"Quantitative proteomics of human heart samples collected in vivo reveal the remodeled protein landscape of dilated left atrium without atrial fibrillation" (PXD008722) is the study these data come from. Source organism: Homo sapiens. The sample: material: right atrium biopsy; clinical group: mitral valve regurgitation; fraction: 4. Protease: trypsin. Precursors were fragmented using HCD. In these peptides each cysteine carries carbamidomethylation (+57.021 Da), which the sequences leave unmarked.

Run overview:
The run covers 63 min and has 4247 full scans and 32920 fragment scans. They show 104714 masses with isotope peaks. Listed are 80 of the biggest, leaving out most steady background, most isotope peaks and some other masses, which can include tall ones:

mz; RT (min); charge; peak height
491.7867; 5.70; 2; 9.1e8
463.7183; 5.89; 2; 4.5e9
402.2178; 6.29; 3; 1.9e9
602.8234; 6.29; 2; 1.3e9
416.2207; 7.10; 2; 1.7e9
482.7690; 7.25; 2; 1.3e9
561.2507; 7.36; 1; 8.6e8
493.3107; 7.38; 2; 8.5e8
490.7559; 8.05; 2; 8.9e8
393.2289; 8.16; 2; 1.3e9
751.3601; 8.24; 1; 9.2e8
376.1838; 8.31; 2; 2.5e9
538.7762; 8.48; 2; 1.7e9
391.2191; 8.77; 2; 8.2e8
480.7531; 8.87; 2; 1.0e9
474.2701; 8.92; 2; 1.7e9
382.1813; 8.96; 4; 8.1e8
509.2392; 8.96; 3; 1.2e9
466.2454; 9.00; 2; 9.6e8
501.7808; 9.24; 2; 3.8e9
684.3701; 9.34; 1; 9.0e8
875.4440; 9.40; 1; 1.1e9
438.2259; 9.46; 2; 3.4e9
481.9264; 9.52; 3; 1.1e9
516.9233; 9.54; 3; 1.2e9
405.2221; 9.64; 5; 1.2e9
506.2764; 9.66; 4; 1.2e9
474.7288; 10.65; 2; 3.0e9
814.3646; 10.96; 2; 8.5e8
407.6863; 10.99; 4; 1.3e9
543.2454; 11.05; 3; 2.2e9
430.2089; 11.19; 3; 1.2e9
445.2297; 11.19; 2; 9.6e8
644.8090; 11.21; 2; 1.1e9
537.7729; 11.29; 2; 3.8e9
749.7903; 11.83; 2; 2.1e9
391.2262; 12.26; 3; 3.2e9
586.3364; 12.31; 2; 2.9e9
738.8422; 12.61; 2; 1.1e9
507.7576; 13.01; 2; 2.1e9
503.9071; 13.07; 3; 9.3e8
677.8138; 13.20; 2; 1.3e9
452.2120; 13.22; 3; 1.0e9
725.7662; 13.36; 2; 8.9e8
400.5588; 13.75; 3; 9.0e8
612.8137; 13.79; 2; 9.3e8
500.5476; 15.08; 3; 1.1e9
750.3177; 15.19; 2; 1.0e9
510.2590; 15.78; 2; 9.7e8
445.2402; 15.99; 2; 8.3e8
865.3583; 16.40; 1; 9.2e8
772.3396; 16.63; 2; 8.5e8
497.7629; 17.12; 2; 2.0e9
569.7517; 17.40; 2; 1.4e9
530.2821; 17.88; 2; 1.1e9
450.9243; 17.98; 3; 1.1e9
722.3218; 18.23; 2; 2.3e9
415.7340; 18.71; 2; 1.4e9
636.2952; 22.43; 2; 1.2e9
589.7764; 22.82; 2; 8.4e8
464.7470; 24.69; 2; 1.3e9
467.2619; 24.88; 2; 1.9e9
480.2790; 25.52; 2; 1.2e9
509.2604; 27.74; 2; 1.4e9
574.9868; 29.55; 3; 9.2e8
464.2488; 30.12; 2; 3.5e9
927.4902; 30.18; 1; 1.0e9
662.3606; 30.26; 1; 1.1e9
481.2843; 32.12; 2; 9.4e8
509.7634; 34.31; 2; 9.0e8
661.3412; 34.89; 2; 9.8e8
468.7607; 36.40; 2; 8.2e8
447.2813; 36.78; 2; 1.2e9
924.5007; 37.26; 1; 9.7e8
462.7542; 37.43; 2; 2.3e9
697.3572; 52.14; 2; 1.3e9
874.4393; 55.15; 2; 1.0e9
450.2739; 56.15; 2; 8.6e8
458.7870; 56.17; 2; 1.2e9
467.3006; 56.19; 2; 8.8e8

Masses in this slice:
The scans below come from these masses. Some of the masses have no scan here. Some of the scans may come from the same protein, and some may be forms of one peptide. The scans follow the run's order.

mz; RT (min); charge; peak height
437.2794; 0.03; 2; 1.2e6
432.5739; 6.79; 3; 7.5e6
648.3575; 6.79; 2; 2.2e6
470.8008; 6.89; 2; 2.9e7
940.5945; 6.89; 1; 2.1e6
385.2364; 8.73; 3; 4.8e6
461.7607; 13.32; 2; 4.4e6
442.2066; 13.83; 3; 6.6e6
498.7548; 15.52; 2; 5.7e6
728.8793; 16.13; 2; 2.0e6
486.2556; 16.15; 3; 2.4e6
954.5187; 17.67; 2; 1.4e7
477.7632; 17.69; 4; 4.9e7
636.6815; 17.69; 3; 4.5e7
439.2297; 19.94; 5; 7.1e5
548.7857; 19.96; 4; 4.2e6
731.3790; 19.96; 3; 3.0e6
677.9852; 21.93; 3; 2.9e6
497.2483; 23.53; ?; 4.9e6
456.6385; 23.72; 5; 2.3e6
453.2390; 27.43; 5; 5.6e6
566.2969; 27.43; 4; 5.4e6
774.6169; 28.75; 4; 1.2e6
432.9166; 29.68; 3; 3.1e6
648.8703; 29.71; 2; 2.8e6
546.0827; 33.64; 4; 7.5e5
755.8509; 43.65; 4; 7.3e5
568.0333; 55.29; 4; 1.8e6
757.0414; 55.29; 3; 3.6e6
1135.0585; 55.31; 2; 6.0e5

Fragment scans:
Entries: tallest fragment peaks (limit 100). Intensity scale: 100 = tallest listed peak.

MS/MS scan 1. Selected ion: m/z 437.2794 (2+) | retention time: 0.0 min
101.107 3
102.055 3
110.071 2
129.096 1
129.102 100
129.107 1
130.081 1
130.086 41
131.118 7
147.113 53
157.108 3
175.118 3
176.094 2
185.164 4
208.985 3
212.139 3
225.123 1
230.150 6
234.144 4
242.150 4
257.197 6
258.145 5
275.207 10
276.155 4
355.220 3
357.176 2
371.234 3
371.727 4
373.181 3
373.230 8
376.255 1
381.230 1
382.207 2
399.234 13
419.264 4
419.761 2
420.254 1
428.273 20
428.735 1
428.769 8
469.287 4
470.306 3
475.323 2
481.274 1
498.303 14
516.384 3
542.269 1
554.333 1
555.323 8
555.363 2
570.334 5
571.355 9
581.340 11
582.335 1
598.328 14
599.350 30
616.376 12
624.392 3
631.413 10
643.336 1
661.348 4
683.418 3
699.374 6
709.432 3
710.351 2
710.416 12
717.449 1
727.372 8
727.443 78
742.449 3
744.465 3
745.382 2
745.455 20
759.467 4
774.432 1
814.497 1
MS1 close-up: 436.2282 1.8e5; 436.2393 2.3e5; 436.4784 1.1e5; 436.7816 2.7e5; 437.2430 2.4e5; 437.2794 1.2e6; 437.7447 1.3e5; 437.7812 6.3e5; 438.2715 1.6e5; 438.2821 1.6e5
Matches:
  RIEVTKK (99%)
Source protein: Titin (TTN, Q8WZ42)
Fragment annotation: 101.11 -> immonium K, 102.06 -> immonium E, 129.10 -> y(1)-H2O, 130.09 -> y(1)-NH3, 147.11 -> y(1), 212.14 -> int. TK-H2O, 230.15 -> int. TK, 257.20 -> y(2)-H2O, 275.21 -> y(2), 355.22 -> b(6)-H2O²⁺, 376.26 -> y(3), 382.21 -> b(3)-NH3, 399.23 -> b(3), 428.27 -> p-H2O²⁺, 428.77 -> p-NH3²⁺, 470.31 -> a(4), 475.32 -> y(4), 481.27 -> b(4)-NH3, 498.30 -> b(4), 571.36 -> a(5), 581.34 -> b(5)-H2O, 599.35 -> b(5), 709.43 -> b(6)-H2O, 710.42 -> b(6)-NH3, 717.45 -> y(6), 727.44 -> b(6)

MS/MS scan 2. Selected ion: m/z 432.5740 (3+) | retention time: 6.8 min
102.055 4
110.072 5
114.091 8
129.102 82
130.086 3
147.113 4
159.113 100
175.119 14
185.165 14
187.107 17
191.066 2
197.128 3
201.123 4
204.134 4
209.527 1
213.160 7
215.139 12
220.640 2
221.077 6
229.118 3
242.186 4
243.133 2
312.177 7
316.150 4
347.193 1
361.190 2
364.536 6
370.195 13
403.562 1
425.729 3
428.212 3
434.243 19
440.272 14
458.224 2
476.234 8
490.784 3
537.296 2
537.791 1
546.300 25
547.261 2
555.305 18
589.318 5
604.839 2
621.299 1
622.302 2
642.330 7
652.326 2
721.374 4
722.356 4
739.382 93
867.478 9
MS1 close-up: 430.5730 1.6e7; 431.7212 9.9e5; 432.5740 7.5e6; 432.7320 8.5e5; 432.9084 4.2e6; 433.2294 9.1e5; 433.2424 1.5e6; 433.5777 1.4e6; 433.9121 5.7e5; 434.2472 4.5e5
Matches:
  SVEIKPSDKHR (99%)
Source protein: Titin (TTN, Q8WZ42)
Fragment annotation: 102.06 -> immonium E, 110.07 -> immonium H, 159.11 -> a(2), 175.12 -> y(1), 187.11 -> b(2), 201.12 -> int. VE-CO, 215.14 -> int. EI-CO, 220.64 -> y(3)²⁺, 229.12 -> int. VE, 242.19 -> int. IK, 243.13 -> int. EI, 312.18 -> y(2), 316.15 -> b(3), 361.19 -> y(6)-H2O²⁺, 370.20 -> y(6)²⁺, 403.56 -> y(10)³⁺, 425.73 -> y(7)-NH3²⁺, 428.21 -> int. KPSD, 434.24 -> y(7)²⁺, 440.27 -> y(3), 490.78 -> y(8)²⁺, 546.30 -> y(9)-H2O²⁺, 604.84 -> y(10)²⁺, 642.33 -> y(5), 721.37 -> y(6)-H2O, 722.36 -> y(6)-NH3, 739.38 -> y(6), 867.48 -> y(7)

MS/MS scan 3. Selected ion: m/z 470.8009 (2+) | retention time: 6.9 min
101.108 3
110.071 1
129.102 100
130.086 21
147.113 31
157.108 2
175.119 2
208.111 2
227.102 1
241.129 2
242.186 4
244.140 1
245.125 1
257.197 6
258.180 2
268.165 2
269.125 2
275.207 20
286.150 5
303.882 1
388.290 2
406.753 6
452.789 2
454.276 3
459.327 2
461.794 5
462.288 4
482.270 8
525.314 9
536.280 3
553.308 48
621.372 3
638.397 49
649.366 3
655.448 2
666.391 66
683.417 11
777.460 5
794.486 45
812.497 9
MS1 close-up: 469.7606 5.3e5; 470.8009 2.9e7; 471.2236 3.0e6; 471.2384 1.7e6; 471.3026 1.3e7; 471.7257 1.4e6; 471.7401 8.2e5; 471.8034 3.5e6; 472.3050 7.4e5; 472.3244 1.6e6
Matches:
  REPVAIKK (99%)
Source protein: Titin (TTN, Q8WZ42)
Fragment annotation: 101.11 -> immonium K, 129.10 -> y(1)-H2O, 130.09 -> y(1)-NH3, 147.11 -> y(1), 227.10 -> int. EP, 242.19 -> int. IK, 257.20 -> y(2)-H2O, 258.18 -> y(2)-NH3, 268.17 -> int. PVA, 269.13 -> b(2)-NH3, 275.21 -> y(2), 286.15 -> b(2), 388.29 -> y(3), 454.28 -> a(4), 459.33 -> y(4), 461.79 -> p-H2O²⁺, 462.29 -> p-NH3²⁺, 482.27 -> b(4), 525.31 -> a(5), 536.28 -> b(5)-NH3, 553.31 -> b(5), 638.40 -> a(6), 649.37 -> b(6)-NH3, 655.45 -> y(6), 666.39 -> b(6), 777.46 -> b(7)-NH3, 794.49 -> b(7)

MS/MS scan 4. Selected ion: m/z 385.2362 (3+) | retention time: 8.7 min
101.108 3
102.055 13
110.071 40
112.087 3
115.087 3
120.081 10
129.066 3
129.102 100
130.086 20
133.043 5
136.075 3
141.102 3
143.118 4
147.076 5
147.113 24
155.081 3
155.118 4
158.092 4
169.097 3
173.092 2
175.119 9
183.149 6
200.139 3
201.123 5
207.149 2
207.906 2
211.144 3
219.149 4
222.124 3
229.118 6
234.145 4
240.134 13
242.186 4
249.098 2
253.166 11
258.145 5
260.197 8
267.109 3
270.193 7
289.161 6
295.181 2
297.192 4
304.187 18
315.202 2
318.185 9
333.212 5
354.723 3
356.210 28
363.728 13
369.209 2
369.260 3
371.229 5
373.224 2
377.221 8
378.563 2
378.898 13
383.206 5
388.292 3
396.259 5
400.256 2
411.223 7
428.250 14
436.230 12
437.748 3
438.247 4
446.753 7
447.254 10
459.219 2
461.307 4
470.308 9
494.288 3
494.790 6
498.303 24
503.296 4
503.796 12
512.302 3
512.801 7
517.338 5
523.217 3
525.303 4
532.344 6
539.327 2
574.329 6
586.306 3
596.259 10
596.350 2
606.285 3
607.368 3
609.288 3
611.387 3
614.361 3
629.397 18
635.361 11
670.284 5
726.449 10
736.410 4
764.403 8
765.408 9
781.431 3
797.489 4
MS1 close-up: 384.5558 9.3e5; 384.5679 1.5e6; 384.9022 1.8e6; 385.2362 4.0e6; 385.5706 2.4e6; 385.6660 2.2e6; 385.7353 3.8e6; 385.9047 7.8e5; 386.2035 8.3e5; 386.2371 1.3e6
Matches:
  KVEAPPAKVSK (99%)
Source protein: Titin (TTN, Q8WZ42)
Fragment annotation: 101.11 -> a(1), 102.06 -> immonium E, 129.10 -> y(1)-H2O, 130.09 -> y(1)-NH3, 147.11 -> y(1), 211.14 -> b(2)-NH3, 234.15 -> y(2), 315.20 -> y(6)²⁺, 333.21 -> y(3), 354.72 -> y(7)-H2O²⁺, 363.73 -> y(7)²⁺, 400.26 -> a(4), 411.22 -> b(4)-NH3, 428.25 -> b(4), 461.31 -> y(4), 525.30 -> b(5), 532.34 -> y(5), 611.39 -> y(6)-H2O, 629.40 -> y(6), 726.45 -> y(7), 797.49 -> y(8)

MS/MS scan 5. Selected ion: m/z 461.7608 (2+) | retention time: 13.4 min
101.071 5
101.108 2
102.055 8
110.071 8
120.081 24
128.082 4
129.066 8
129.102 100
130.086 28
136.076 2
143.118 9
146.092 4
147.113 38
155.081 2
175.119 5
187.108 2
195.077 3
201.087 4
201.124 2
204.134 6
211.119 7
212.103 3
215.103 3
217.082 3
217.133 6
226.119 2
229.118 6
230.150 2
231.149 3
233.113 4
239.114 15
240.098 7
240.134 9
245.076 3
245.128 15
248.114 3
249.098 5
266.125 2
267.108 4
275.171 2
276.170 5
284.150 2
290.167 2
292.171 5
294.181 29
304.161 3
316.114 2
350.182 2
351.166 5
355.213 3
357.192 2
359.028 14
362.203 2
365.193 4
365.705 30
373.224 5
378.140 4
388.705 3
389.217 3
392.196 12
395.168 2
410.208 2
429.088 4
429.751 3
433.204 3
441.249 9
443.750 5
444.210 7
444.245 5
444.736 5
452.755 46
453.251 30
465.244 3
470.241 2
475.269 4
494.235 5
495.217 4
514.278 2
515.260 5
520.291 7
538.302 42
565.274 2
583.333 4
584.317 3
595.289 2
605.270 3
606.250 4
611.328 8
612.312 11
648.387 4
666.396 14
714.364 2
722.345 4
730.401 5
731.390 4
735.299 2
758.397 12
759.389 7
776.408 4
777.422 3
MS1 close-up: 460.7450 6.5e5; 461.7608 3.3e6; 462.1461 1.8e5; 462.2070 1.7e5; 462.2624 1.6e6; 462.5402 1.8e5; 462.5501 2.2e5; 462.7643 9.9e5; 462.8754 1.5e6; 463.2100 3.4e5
Matches:
  QQKPFFK (99%)
Source protein: Titin (TTN, Q8WZ42)
Fragment annotation: 101.07 -> a(1), 101.11 -> immonium K, 120.08 -> immonium F, 129.10 -> y(1)-H2O, 130.09 -> y(1)-NH3, 147.11 -> y(1), 217.13 -> int. PF-CO, 239.11 -> b(2)-H2O, 240.10 -> b(2)-NH3, 245.13 -> int. PF, 276.17 -> y(2)-H2O, 294.18 -> y(2), 373.22 -> int. KPF, 388.71 -> b(6)²⁺, 389.22 -> y(6)-NH3²⁺, 392.20 -> int. PFF, 441.25 -> y(3), 452.76 -> p-H2O²⁺, 453.25 -> p-NH3²⁺, 465.24 -> b(4)-NH3, 520.29 -> y(4)-H2O, 538.30 -> y(4), 611.33 -> b(5)-H2O, 612.31 -> b(5)-NH3, 666.40 -> y(5), 758.40 -> b(6)-H2O, 776.41 -> b(6), 777.42 -> y(6)-NH3

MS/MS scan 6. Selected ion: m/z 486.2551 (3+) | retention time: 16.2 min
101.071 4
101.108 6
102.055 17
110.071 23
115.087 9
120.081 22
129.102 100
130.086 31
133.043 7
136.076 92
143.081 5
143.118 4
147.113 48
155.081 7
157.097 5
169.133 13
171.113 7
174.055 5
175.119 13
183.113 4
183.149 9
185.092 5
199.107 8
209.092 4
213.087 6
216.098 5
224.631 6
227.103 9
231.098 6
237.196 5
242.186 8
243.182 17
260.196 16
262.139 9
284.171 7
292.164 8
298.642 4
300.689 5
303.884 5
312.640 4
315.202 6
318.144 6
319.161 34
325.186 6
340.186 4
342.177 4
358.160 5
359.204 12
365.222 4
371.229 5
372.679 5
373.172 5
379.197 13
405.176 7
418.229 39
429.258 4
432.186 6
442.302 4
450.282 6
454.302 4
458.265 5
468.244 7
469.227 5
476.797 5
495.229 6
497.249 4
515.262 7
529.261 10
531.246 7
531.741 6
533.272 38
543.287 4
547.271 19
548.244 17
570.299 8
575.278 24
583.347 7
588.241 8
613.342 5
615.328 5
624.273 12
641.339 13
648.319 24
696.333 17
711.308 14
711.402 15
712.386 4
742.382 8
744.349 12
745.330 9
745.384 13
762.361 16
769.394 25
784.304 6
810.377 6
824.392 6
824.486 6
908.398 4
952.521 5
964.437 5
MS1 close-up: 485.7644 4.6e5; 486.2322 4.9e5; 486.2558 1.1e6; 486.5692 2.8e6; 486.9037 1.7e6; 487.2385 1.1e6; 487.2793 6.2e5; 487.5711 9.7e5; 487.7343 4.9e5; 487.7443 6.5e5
Matches:
  VRAENAAGISEPSR (90%)
Source protein: Titin (TTN, Q8WZ42)
Fragment annotation: 102.06 -> immonium E, 120.08 -> b(2)-NH3²⁺, 175.12 -> y(1), 342.18 -> y(3)-NH3, 359.20 -> y(3), 570.30 -> b(5), 575.28 -> y(5), 613.34 -> a(6), 641.34 -> b(6), 745.38 -> y(7), 769.39 -> b(8)

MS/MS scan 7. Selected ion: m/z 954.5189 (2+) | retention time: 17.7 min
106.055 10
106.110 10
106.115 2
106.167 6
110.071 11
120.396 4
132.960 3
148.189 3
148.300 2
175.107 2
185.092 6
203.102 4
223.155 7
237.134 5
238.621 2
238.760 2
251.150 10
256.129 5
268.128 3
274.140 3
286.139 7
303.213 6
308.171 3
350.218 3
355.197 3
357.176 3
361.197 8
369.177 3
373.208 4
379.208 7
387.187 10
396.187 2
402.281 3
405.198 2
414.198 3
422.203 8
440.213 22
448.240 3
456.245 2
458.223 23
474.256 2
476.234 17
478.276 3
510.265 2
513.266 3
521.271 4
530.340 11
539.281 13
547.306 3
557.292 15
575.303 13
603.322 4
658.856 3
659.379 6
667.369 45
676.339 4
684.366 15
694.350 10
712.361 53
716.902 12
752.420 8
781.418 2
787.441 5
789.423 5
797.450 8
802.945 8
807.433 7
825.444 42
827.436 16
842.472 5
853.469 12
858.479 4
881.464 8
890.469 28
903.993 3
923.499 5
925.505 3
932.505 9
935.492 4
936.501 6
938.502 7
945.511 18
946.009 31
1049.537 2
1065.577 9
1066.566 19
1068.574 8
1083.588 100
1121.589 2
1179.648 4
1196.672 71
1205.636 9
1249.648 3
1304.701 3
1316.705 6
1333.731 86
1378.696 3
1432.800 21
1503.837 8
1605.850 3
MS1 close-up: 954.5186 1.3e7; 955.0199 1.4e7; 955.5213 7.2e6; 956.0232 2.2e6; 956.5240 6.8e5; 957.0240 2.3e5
Matches:
  TTTTAVHIQPAQEQVRK (99%)
Source protein: Titin (TTN, Q8WZ42)
Fragment annotation: 110.07 -> immonium H, 175.11 -> a(2), 185.09 -> b(2)-H2O, 203.10 -> b(2), 223.16 -> int. HI-CO, 237.13 -> int. VH, 251.15 -> int. HI, 256.13 -> int. TTA-H2O, 274.14 -> int. TTA, 286.14 -> b(3)-H2O, 303.21 -> y(2), 308.17 -> int. AVH, 350.22 -> int. VHI, 357.18 -> int. EQV, 373.21 -> int. TTAV, 379.21 -> int. HIQ, 387.19 -> b(4)-H2O, 402.28 -> y(3), 405.20 -> b(4), 448.24 -> a(5), 458.22 -> b(5)-H2O, 476.23 -> b(5), 478.28 -> int. VHIQ, 530.34 -> y(4), 547.31 -> a(6), 557.29 -> b(6)-H2O, 575.30 -> b(6), 658.86 -> y(11)-NH3²⁺, 659.38 -> y(5), 667.37 -> y(11)²⁺, 684.37 -> a(7), 694.35 -> b(7)-H2O, 712.36 -> b(7), 716.90 -> y(12)²⁺, 752.42 -> y(13)²⁺, 787.44 -> y(6), 797.45 -> a(8), 802.95 -> y(14)²⁺, 807.43 -> b(8)-H2O, 825.44 -> b(8), 853.47 -> y(15)²⁺, 858.48 -> y(7), 881.46 -> b(16)²⁺, 903.99 -> y(16)²⁺, 935.49 -> b(9)-H2O, 938.50 -> y(8)-NH3, 945.51 -> p-H2O²⁺, 946.01 -> p-NH3²⁺, 1065.58 -> y(9)-H2O, 1066.57 -> y(9)-NH3, 1083.59 -> y(9), 1121.59 -> b(11), 1179.65 -> y(10)-NH3, 1196.67 -> y(10), 1249.65 -> b(12), 1316.71 -> y(11)-NH3, 1333.73 -> y(11), 1378.70 -> b(13), 1432.80 -> y(12), 1503.84 -> y(13)

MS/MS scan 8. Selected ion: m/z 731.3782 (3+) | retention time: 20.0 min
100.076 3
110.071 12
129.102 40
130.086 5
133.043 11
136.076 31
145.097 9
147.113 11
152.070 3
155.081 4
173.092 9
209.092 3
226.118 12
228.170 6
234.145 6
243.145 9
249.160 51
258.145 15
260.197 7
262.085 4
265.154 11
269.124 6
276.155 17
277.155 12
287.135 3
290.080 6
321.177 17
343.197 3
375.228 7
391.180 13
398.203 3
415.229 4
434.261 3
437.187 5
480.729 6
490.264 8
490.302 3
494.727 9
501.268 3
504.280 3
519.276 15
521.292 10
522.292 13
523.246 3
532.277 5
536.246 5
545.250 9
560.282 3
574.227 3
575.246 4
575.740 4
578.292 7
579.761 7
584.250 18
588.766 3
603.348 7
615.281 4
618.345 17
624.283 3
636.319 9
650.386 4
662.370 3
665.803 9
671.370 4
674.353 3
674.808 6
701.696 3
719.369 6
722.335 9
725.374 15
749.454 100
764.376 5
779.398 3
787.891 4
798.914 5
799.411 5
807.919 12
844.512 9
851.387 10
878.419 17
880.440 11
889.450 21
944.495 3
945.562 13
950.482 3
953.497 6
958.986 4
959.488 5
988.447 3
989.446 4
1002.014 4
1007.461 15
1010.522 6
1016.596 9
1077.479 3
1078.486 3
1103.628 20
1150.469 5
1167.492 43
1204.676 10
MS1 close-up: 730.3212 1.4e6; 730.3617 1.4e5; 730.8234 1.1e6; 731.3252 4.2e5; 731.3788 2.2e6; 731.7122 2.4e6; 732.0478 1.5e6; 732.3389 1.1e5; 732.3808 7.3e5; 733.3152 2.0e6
Matches:
  ATNKYGTDHTSATLIVKDEK (99%)
Source protein: Titin (TTN, Q8WZ42)
Fragment annotation: 110.07 -> immonium H, 129.10 -> y(1)-H2O, 130.09 -> y(1)-NH3, 136.08 -> immonium Y, 145.10 -> a(2), 147.11 -> y(1), 155.08 -> b(2)-H2O, 173.09 -> b(2), 228.17 -> int. VK, 243.15 -> int. NK, 258.15 -> y(2)-H2O, 269.12 -> b(3)-H2O, 276.16 -> y(2), 287.14 -> b(3), 343.20 -> int. VKD, 391.18 -> y(3), 398.20 -> b(4)-NH3, 415.23 -> b(4), 494.73 -> b(9)²⁺, 501.27 -> y(4)-H2O, 519.28 -> y(4), 536.25 -> b(10)-H2O²⁺, 545.25 -> b(10)²⁺, 560.28 -> b(5)-H2O, 578.29 -> b(5), 579.76 -> b(11)-H2O²⁺, 588.77 -> b(11)²⁺, 615.28 -> b(12)-H2O²⁺, 618.35 -> y(5), 624.28 -> b(12)²⁺, 662.37 -> y(12)-H2O²⁺, 665.80 -> b(13)-H2O²⁺, 671.37 -> y(12)²⁺, 674.81 -> b(13)²⁺, 725.37 -> p-H2O³⁺, 787.89 -> b(15)²⁺, 798.91 -> y(15)-H2O²⁺, 799.41 -> y(15)-NH3²⁺, 807.92 -> y(15)²⁺, 844.51 -> y(7), 851.39 -> b(8), 880.44 -> y(16)-H2O²⁺, 889.45 -> y(16)²⁺, 944.50 -> y(17)-H2O²⁺, 945.56 -> y(8), 950.48 -> b(18)-NH3²⁺, 953.50 -> y(17)²⁺, 958.99 -> b(18)²⁺, 959.49 -> b(18)²⁺+i, 988.45 -> b(9), 1002.01 -> y(18)-NH3²⁺, 1010.52 -> y(18)²⁺, 1016.60 -> y(9), 1103.63 -> y(10), 1204.68 -> y(11)

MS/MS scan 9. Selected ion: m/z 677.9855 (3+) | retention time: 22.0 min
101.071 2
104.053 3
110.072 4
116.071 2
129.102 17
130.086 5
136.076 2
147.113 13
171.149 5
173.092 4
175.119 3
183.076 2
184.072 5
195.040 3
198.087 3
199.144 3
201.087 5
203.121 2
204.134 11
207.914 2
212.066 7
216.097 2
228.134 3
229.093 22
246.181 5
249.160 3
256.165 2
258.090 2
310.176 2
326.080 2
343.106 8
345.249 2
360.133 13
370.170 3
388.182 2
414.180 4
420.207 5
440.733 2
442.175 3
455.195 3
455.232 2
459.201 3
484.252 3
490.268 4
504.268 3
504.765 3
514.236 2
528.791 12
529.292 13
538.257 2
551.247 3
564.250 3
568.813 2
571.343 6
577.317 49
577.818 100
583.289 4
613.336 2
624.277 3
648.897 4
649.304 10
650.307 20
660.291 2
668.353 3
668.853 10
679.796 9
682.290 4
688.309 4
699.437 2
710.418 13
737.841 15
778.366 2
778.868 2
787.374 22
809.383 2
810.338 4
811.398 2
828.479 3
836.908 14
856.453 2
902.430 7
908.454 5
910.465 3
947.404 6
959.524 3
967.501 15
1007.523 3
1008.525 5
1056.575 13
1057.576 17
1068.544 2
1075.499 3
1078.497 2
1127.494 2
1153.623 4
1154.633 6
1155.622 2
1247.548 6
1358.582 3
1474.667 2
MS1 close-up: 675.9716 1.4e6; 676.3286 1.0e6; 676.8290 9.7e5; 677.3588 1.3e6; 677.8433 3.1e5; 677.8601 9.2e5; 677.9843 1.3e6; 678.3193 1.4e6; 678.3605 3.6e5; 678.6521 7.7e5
Matches:
  NNMVVVQGDKHQMMSEGK (99%)
Source protein: Titin (TTN, Q8WZ42)
Fragment annotation: 101.07 -> immonium Q, 104.05 -> immonium M, 110.07 -> immonium H, 129.10 -> y(1)-H2O, 130.09 -> y(1)-NH3, 147.11 -> y(1), 204.13 -> y(2), 212.07 -> b(2)-NH3, 229.09 -> b(2), 343.11 -> b(3)-NH3, 360.13 -> b(3), 420.21 -> y(4), 442.18 -> b(4)-NH3, 459.20 -> b(4), 538.26 -> y(9)²⁺, 551.25 -> y(5), 624.28 -> y(11)²⁺, 679.80 -> y(12)-NH3²⁺, 682.29 -> y(6), 688.31 -> y(12)²⁺, 737.84 -> y(13)²⁺, 778.37 -> y(14)-H2O²⁺, 778.87 -> y(14)-NH3²⁺, 787.37 -> y(14)²⁺, 836.91 -> y(15)²⁺, 902.43 -> y(16)²⁺, 947.40 -> y(8), 1075.50 -> y(9), 1247.55 -> y(11), 1358.58 -> y(12)-NH3, 1474.67 -> y(13)
Looks chimeric with: EAPPMEKPEVVK (2+, m/z 677.36): 201.09 -> b(2), 246.18 -> y(2), 345.25 -> y(3), 571.34 -> y(5), 699.44 -> y(6), 828.48 -> y(7), 959.52 -> y(8), 1056.58 -> y(9), 1153.62 -> y(10)

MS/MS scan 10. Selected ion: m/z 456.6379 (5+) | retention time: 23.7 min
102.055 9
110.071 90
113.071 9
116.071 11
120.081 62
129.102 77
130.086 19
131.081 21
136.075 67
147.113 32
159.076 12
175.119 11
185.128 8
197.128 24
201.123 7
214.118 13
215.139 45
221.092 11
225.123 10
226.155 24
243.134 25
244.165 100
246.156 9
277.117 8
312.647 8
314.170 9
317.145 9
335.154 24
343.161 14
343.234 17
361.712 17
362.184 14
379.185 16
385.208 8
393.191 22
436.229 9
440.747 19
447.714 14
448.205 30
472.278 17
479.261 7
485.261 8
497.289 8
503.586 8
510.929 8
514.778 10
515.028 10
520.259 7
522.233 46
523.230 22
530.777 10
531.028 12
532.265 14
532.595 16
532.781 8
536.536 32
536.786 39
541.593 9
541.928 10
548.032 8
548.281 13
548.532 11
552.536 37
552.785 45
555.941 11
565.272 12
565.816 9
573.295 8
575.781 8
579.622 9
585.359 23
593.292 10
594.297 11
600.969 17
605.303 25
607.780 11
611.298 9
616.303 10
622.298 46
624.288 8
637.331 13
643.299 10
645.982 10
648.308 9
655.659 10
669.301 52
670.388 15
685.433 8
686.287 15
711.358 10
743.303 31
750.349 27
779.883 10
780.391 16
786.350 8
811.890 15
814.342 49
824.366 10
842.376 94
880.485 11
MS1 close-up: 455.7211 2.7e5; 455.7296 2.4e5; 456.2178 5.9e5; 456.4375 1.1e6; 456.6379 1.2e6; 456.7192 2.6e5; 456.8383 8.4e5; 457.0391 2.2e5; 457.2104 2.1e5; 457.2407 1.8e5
Matches:
  ASDRLTM[Oxidation]KNDHISAHLEVPK with an M+1 precursor (98%)
Source protein: Titin (TTN, Q8WZ42)
Fragment annotation: 102.06 -> immonium E, 110.07 -> immonium H, 129.10 -> y(1)-H2O, 130.09 -> y(1)-NH3, 131.08 -> a(2), 147.11 -> y(1), 159.08 -> b(2), 226.16 -> y(2)-H2O, 244.17 -> y(2), 343.23 -> y(3), 361.71 -> y(6)²⁺, 440.75 -> y(8)²⁺, 472.28 -> y(4), 479.26 -> int. HLEV, 497.29 -> y(9)²⁺, 565.27 -> b(15)³⁺, 565.82 -> y(10)²⁺, 585.36 -> y(5), 643.30 -> b(11)²⁺, 645.98 -> b(17)³⁺, 711.36 -> b(19)³⁺, 880.49 -> y(8)

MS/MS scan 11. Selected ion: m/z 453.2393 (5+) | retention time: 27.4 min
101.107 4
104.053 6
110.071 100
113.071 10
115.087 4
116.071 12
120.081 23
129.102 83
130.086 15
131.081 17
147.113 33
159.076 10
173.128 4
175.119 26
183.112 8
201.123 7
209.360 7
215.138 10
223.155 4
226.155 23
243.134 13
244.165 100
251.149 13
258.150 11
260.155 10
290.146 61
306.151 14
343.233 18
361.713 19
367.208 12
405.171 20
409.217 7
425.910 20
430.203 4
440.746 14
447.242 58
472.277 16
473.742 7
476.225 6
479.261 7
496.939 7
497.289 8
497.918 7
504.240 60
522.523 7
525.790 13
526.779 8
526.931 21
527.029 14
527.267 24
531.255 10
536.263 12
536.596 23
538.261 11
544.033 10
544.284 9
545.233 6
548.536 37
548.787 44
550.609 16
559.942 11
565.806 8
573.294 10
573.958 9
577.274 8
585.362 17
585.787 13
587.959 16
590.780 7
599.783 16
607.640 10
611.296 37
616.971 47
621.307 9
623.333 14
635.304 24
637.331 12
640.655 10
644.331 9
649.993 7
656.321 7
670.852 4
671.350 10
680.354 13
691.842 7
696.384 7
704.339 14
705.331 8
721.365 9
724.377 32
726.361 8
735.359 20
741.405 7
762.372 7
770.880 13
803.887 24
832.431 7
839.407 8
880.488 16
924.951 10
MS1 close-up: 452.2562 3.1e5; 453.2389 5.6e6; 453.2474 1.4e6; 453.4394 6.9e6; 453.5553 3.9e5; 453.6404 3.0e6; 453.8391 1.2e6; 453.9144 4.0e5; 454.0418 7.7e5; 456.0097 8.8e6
Matches:
  ASDRLTMKNDHISAHLEVPK (99%)
Source protein: Titin (TTN, Q8WZ42)
Fragment annotation: 101.11 -> immonium K, 104.05 -> immonium M, 110.07 -> immonium H, 129.10 -> y(1)-H2O, 130.09 -> y(1)-NH3, 131.08 -> a(2), 147.11 -> y(1), 159.08 -> b(2), 226.16 -> y(2)-H2O, 244.17 -> y(2), 343.23 -> y(3), 361.71 -> y(6)²⁺, 409.22 -> int. HISA, 430.20 -> b(4), 440.75 -> y(8)²⁺, 472.28 -> y(4), 479.26 -> int. HLEV, 497.29 -> y(9)²⁺, 559.94 -> b(15)³⁺, 573.96 -> y(15)³⁺, 585.36 -> y(5), 623.33 -> y(11)²⁺, 635.30 -> b(11)²⁺, 640.66 -> b(17)³⁺, 644.33 -> b(6), 671.35 -> y(12)-H2O²⁺, 680.35 -> y(12)²⁺, 691.84 -> b(12)²⁺, 726.36 -> b(13)-H2O²⁺, 735.36 -> b(13)²⁺, 762.37 -> b(14)-NH3²⁺, 770.88 -> b(14)²⁺, 839.41 -> b(15)²⁺, 880.49 -> y(8)

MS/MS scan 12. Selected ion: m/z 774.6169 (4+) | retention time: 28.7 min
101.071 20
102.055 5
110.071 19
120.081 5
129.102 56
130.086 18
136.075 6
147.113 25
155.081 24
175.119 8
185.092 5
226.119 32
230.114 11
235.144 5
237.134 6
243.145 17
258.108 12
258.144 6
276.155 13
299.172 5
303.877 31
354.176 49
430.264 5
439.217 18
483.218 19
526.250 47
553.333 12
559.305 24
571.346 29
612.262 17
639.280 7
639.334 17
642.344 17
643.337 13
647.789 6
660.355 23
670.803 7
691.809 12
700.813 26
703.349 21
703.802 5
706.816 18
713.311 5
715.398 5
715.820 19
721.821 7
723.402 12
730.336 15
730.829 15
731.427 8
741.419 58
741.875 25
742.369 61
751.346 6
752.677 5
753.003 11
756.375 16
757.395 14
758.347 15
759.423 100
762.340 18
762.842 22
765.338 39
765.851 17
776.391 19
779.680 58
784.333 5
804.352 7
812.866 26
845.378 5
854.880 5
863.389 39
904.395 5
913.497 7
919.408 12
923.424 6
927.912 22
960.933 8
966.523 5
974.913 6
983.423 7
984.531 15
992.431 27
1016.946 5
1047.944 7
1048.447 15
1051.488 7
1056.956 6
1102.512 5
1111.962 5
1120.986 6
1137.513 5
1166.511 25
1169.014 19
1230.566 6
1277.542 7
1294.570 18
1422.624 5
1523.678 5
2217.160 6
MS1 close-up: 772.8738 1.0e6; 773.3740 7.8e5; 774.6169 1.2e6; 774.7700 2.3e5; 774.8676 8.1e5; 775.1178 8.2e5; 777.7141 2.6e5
Matches:
  STKLETVPGAQEETTTQQDQM[Oxidation]HLSYEK (99%)
Source protein: Titin (TTN, Q8WZ42)
Fragment annotation: 101.07 -> immonium Q, 102.06 -> immonium E, 110.07 -> immonium H, 129.10 -> y(1)-H2O, 130.09 -> y(1)-NH3, 136.08 -> immonium Y, 147.11 -> y(1), 155.08 -> int. PG, 226.12 -> int. PGA, 230.11 -> int. TQ, 258.11 -> int. QE, 258.14 -> y(2)-H2O, 276.16 -> y(2), 299.17 -> b(3)-H2O, 354.18 -> int. PGAQ, 430.26 -> b(4), 439.22 -> y(3), 483.22 -> int. PGAQE, 526.25 -> y(4), 559.31 -> b(5), 612.26 -> int. PGAQEE, 639.28 -> y(10)-NH3²⁺, 639.33 -> y(5), 642.34 -> b(6)-H2O, 647.79 -> y(10)²⁺, 660.36 -> b(6), 731.43 -> a(7), 741.42 -> b(7)-H2O, 759.42 -> b(7), 762.34 -> y(12)²⁺, 762.84 -> y(12)²⁺+i, 776.39 -> y(6), 779.68 -> y(20)³⁺, 804.35 -> y(13)-NH3²⁺, 812.87 -> y(13)²⁺, 854.88 -> y(14)-NH3²⁺, 863.39 -> y(14)²⁺, 913.50 -> b(9), 923.42 -> y(7), 927.91 -> y(15)²⁺, 966.52 -> b(10)-H2O, 983.42 -> y(16)-H2O²⁺, 984.53 -> b(10), 992.43 -> y(16)²⁺, 1047.94 -> y(17)-NH3²⁺, 1048.45 -> y(17)-NH3²⁺+i, 1051.49 -> y(8), 1102.51 -> y(9)-CH4SO, 1166.51 -> y(9), 1169.01 -> y(20)²⁺, 1230.57 -> y(10)-CH4SO, 1277.54 -> y(10)-NH3, 1294.57 -> y(10), 1422.62 -> y(11), 1523.68 -> y(12)

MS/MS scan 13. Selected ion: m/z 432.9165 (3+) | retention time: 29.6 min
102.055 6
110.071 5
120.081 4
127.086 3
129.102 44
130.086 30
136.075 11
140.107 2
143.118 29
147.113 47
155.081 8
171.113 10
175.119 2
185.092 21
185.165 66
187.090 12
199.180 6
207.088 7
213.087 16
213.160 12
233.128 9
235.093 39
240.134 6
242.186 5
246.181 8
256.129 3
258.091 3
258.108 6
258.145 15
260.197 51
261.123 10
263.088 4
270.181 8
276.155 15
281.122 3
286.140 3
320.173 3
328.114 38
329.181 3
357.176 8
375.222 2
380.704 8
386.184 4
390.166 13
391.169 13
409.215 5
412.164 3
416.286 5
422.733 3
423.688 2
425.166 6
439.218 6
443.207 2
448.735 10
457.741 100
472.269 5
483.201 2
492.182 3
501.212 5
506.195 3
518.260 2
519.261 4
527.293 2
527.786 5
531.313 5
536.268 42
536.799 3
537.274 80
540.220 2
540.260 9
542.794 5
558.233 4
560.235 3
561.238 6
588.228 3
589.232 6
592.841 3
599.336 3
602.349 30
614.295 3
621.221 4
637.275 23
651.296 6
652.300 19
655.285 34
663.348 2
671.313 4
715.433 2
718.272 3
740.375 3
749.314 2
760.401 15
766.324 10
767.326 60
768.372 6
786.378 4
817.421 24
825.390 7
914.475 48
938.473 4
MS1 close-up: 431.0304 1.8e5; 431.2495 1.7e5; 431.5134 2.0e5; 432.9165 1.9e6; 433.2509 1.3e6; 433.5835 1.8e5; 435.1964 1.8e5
Matches:
  VIGLPGPCKDIK (99%)
Source protein: Titin (TTN, Q8WZ42)
Fragment annotation: 129.10 -> y(1)-H2O, 130.09 -> y(1)-NH3, 147.11 -> y(1), 185.17 -> a(2), 213.16 -> b(2), 242.19 -> a(3), 260.20 -> y(2), 270.18 -> b(3), 375.22 -> y(3), 380.70 -> y(6)²⁺, 386.18 -> int. PCK, 409.22 -> y(7)²⁺, 412.16 -> int. PGPC, 443.21 -> int. GPCK, 448.74 -> y(8)-H2O²⁺, 457.74 -> y(8)²⁺, 501.21 -> int. PCKD, 540.26 -> int. PGPCK, 542.79 -> y(10)²⁺, 599.34 -> y(11)²⁺, 614.30 -> int. PCKDI, 655.29 -> int. PGPCKD, 663.35 -> y(5), 760.40 -> y(6), 817.42 -> y(7), 914.48 -> y(8)

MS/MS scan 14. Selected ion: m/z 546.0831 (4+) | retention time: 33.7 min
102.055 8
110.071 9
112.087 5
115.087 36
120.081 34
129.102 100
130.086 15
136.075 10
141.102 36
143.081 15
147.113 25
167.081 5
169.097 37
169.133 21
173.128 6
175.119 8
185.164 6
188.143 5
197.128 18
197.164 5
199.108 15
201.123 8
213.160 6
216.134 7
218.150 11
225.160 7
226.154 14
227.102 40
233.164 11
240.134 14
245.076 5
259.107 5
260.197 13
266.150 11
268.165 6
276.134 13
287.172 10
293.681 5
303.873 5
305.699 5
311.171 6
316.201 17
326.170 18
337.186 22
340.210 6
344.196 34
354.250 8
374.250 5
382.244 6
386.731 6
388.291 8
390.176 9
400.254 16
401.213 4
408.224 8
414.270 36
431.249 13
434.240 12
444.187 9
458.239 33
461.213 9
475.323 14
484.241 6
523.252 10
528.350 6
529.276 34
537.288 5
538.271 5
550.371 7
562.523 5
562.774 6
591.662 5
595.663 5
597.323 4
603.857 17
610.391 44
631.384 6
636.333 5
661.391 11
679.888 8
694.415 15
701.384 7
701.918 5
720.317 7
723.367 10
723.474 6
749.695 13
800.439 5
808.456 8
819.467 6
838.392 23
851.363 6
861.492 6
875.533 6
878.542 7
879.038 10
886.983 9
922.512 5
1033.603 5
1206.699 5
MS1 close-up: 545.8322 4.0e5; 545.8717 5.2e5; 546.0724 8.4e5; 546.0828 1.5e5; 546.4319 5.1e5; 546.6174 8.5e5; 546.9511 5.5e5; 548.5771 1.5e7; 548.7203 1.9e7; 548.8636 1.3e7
Matches:
  VPEVPKKPVPEEKIPVPVAK with an M+1 precursor (99%)
Source protein: Titin (TTN, Q8WZ42)
Fragment annotation: 102.06 -> immonium E, 129.10 -> y(1)-H2O, 130.09 -> y(1)-NH3, 147.11 -> y(1), 169.13 -> a(2), 197.13 -> b(2), 201.12 -> y(2)-NH3, 218.15 -> y(2), 268.17 -> int. PVA, 305.70 -> y(6)²⁺, 326.17 -> b(3), 354.25 -> int. PKK, 414.27 -> y(4), 484.24 -> int. PEEK, 550.37 -> int. PKKPV, 597.32 -> int. PEEKI, 603.86 -> y(11)²⁺, 610.39 -> y(6), 694.42 -> y(19)³⁺, 701.92 -> y(13)²⁺, 723.47 -> y(7), 875.53 -> b(8), 878.54 -> y(16)²⁺, 879.04 -> y(16)²⁺+i, 1206.70 -> y(11)

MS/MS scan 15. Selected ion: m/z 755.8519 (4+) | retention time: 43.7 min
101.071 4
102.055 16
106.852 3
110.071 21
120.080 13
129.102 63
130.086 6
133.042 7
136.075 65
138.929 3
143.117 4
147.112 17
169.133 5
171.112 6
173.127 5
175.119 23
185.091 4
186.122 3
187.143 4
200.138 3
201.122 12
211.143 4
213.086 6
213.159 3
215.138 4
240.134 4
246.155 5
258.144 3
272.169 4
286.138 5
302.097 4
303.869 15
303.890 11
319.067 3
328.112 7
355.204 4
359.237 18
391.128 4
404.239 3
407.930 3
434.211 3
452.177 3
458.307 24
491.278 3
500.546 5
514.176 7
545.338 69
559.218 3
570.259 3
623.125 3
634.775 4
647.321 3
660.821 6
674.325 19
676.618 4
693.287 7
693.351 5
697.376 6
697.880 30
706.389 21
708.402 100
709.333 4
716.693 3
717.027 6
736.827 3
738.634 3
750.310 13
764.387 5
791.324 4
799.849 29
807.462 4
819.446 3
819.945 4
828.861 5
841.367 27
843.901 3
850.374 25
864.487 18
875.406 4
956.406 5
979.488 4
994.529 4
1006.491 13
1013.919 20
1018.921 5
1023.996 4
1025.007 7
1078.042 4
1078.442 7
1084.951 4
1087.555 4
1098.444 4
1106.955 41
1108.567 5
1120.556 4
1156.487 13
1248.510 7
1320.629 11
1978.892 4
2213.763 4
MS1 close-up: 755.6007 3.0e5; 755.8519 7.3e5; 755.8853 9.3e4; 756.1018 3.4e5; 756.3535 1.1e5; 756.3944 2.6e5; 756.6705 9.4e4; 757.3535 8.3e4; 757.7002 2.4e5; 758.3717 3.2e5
Matches:
  NDGRCHYMTIHNVTPDDEGVYSVIAR with an M+1 precursor (99%)
Source protein: Titin (TTN, Q8WZ42)
Fragment annotation: 102.06 -> immonium E, 110.07 -> immonium H, 133.04 -> immonium C(cam), 136.08 -> immonium Y, 173.13 -> int. VT-CO, 175.12 -> y(1), 185.09 -> int. PD-CO, 187.14 -> int. TI-CO, 201.12 -> int. VT, 213.09 -> int. PD, 213.16 -> int. VI, 215.14 -> int. TI, 246.16 -> y(2), 286.14 -> int. EGV, 302.10 -> int. DEG, 328.11 -> int. PDD, 359.24 -> y(3), 404.24 -> y(7)²⁺, 452.18 -> b(7)²⁺, 458.31 -> y(4), 500.55 -> b(12)³⁺, 514.18 -> int. PDDEG, 545.34 -> y(5), 559.22 -> b(9)-H2O²⁺, 660.82 -> y(12)²⁺, 693.29 -> b(11)²⁺, 708.40 -> y(6), 750.31 -> b(12)²⁺, 791.32 -> b(13)-NH3²⁺, 799.85 -> b(13)²⁺, 807.46 -> y(7), 841.37 -> b(14)-H2O²⁺, 850.37 -> b(14)²⁺, 864.49 -> y(8), 956.41 -> b(16)²⁺, 1013.92 -> b(17)²⁺, 1078.44 -> b(18)²⁺, 1098.44 -> b(19)-NH3²⁺, 1106.96 -> b(19)²⁺, 1108.57 -> y(10), 1156.49 -> b(20)²⁺, 1248.51 -> b(10), 1320.63 -> y(12)

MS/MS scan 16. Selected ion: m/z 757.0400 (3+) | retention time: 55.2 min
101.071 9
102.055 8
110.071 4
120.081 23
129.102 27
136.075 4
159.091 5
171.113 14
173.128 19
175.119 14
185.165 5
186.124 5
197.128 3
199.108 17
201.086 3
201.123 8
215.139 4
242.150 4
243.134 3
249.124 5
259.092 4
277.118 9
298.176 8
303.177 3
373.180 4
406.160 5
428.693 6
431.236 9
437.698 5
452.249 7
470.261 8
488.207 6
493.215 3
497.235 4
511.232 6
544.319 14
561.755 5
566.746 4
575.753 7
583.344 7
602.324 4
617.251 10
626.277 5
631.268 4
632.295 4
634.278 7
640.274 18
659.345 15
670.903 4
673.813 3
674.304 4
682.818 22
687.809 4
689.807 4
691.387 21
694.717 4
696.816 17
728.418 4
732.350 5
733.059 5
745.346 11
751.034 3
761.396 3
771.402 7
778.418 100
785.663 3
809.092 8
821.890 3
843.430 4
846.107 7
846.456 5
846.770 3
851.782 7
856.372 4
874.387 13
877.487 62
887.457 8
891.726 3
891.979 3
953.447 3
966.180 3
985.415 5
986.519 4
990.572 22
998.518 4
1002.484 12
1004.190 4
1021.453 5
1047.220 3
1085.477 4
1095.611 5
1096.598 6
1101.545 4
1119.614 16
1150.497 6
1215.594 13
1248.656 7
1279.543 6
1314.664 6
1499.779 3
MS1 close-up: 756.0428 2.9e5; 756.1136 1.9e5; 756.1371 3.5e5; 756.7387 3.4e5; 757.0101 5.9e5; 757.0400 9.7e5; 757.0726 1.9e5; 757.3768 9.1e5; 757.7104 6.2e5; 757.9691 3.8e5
Matches:
  SERDEKEFEELVSFIQQR (99%)
Source protein: Titin (TTN, Q8WZ42)
Fragment annotation: 101.07 -> immonium Q, 102.06 -> immonium E, 120.08 -> immonium F, 175.12 -> y(1), 215.14 -> int. EL-CO, 242.15 -> int. IQ, 243.13 -> int. EL, 249.12 -> int. EF-CO, 259.09 -> int. EE, 277.12 -> int. EF, 303.18 -> y(2), 373.18 -> b(3), 406.16 -> int. EFE, 428.69 -> b(7)-H2O²⁺, 431.24 -> y(3), 437.70 -> b(7)²⁺, 488.21 -> b(4), 511.23 -> b(8)²⁺, 544.32 -> y(4), 566.75 -> b(9)-H2O²⁺, 575.75 -> b(9)²⁺, 617.25 -> b(5), 631.27 -> b(10)-H2O²⁺, 640.27 -> b(10)²⁺, 687.81 -> b(11)-H2O²⁺, 691.39 -> y(5), 696.82 -> b(11)²⁺, 745.35 -> b(6), 751.03 -> p-H2O³⁺, 761.40 -> y(6)-NH3, 778.42 -> y(6), 856.37 -> b(7)-H2O, 874.39 -> b(7), 877.49 -> y(7), 990.57 -> y(8), 1021.45 -> b(8), 1119.61 -> y(9), 1150.50 -> b(9), 1248.66 -> y(10), 1279.54 -> b(10)

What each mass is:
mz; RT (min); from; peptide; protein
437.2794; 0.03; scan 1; RIEVTKK; TTN
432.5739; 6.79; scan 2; SVEIKPSDKHR; TTN
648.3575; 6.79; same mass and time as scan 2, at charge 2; SVEIKPSDKHR; TTN
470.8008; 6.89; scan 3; REPVAIKK; TTN
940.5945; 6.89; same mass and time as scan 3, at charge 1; REPVAIKK; TTN
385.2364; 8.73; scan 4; KVEAPPAKVSK; TTN
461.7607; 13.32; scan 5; QQKPFFK; TTN
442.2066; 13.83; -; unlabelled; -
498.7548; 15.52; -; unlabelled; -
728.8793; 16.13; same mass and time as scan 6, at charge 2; VRAENAAGISEPSR; TTN
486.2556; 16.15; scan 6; VRAENAAGISEPSR; TTN
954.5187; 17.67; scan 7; TTTTAVHIQPAQEQVRK; TTN
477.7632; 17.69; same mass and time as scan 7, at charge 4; TTTTAVHIQPAQEQVRK; TTN
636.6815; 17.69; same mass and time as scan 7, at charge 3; TTTTAVHIQPAQEQVRK; TTN
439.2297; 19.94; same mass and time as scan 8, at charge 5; ATNKYGTDHTSATLIVKDEK; TTN
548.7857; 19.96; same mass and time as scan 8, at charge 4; ATNKYGTDHTSATLIVKDEK; TTN
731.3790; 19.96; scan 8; ATNKYGTDHTSATLIVKDEK; TTN
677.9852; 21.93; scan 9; NNMVVVQGDKHQMMSEGK; TTN
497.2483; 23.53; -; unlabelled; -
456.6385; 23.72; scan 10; ASDRLTM[Oxidation]KNDHISAHLEVPK with an M+1 precursor; TTN
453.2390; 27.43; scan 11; ASDRLTMKNDHISAHLEVPK; TTN
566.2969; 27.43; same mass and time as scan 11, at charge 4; ASDRLTMKNDHISAHLEVPK; TTN
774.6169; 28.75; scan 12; STKLETVPGAQEETTTQQDQM[Oxidation]HLSYEK; TTN
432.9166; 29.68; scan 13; VIGLPGPCKDIK; TTN
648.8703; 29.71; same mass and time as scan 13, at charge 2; VIGLPGPCKDIK; TTN
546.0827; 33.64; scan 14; VPEVPKKPVPEEKIPVPVAK with an M+1 precursor; TTN
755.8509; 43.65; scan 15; NDGRCHYMTIHNVTPDDEGVYSVIAR with an M+1 precursor; TTN
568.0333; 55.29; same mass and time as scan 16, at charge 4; SERDEKEFEELVSFIQQR; TTN
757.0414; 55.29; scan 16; SERDEKEFEELVSFIQQR; TTN
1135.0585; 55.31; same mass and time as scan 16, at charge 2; SERDEKEFEELVSFIQQR; TTN

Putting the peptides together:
- Scans 1, 2, 3, 4, 5, 6, 7, 8, 9, 10, 11, 12, 13, 14, 15 and 16: 15 peptides of Titin (TTN, Q8WZ42). These scans cover residues 453-469, 574-600, 1700-1706, 1779-1798, 2831-2841, 4044-4051, 9559-9576, 9810-9835, 9908-9914, 10271-10290, 11214-11224, 13874-13891, 15356-15375, 15403-15414 and 15581-15594 of its 34350 residues.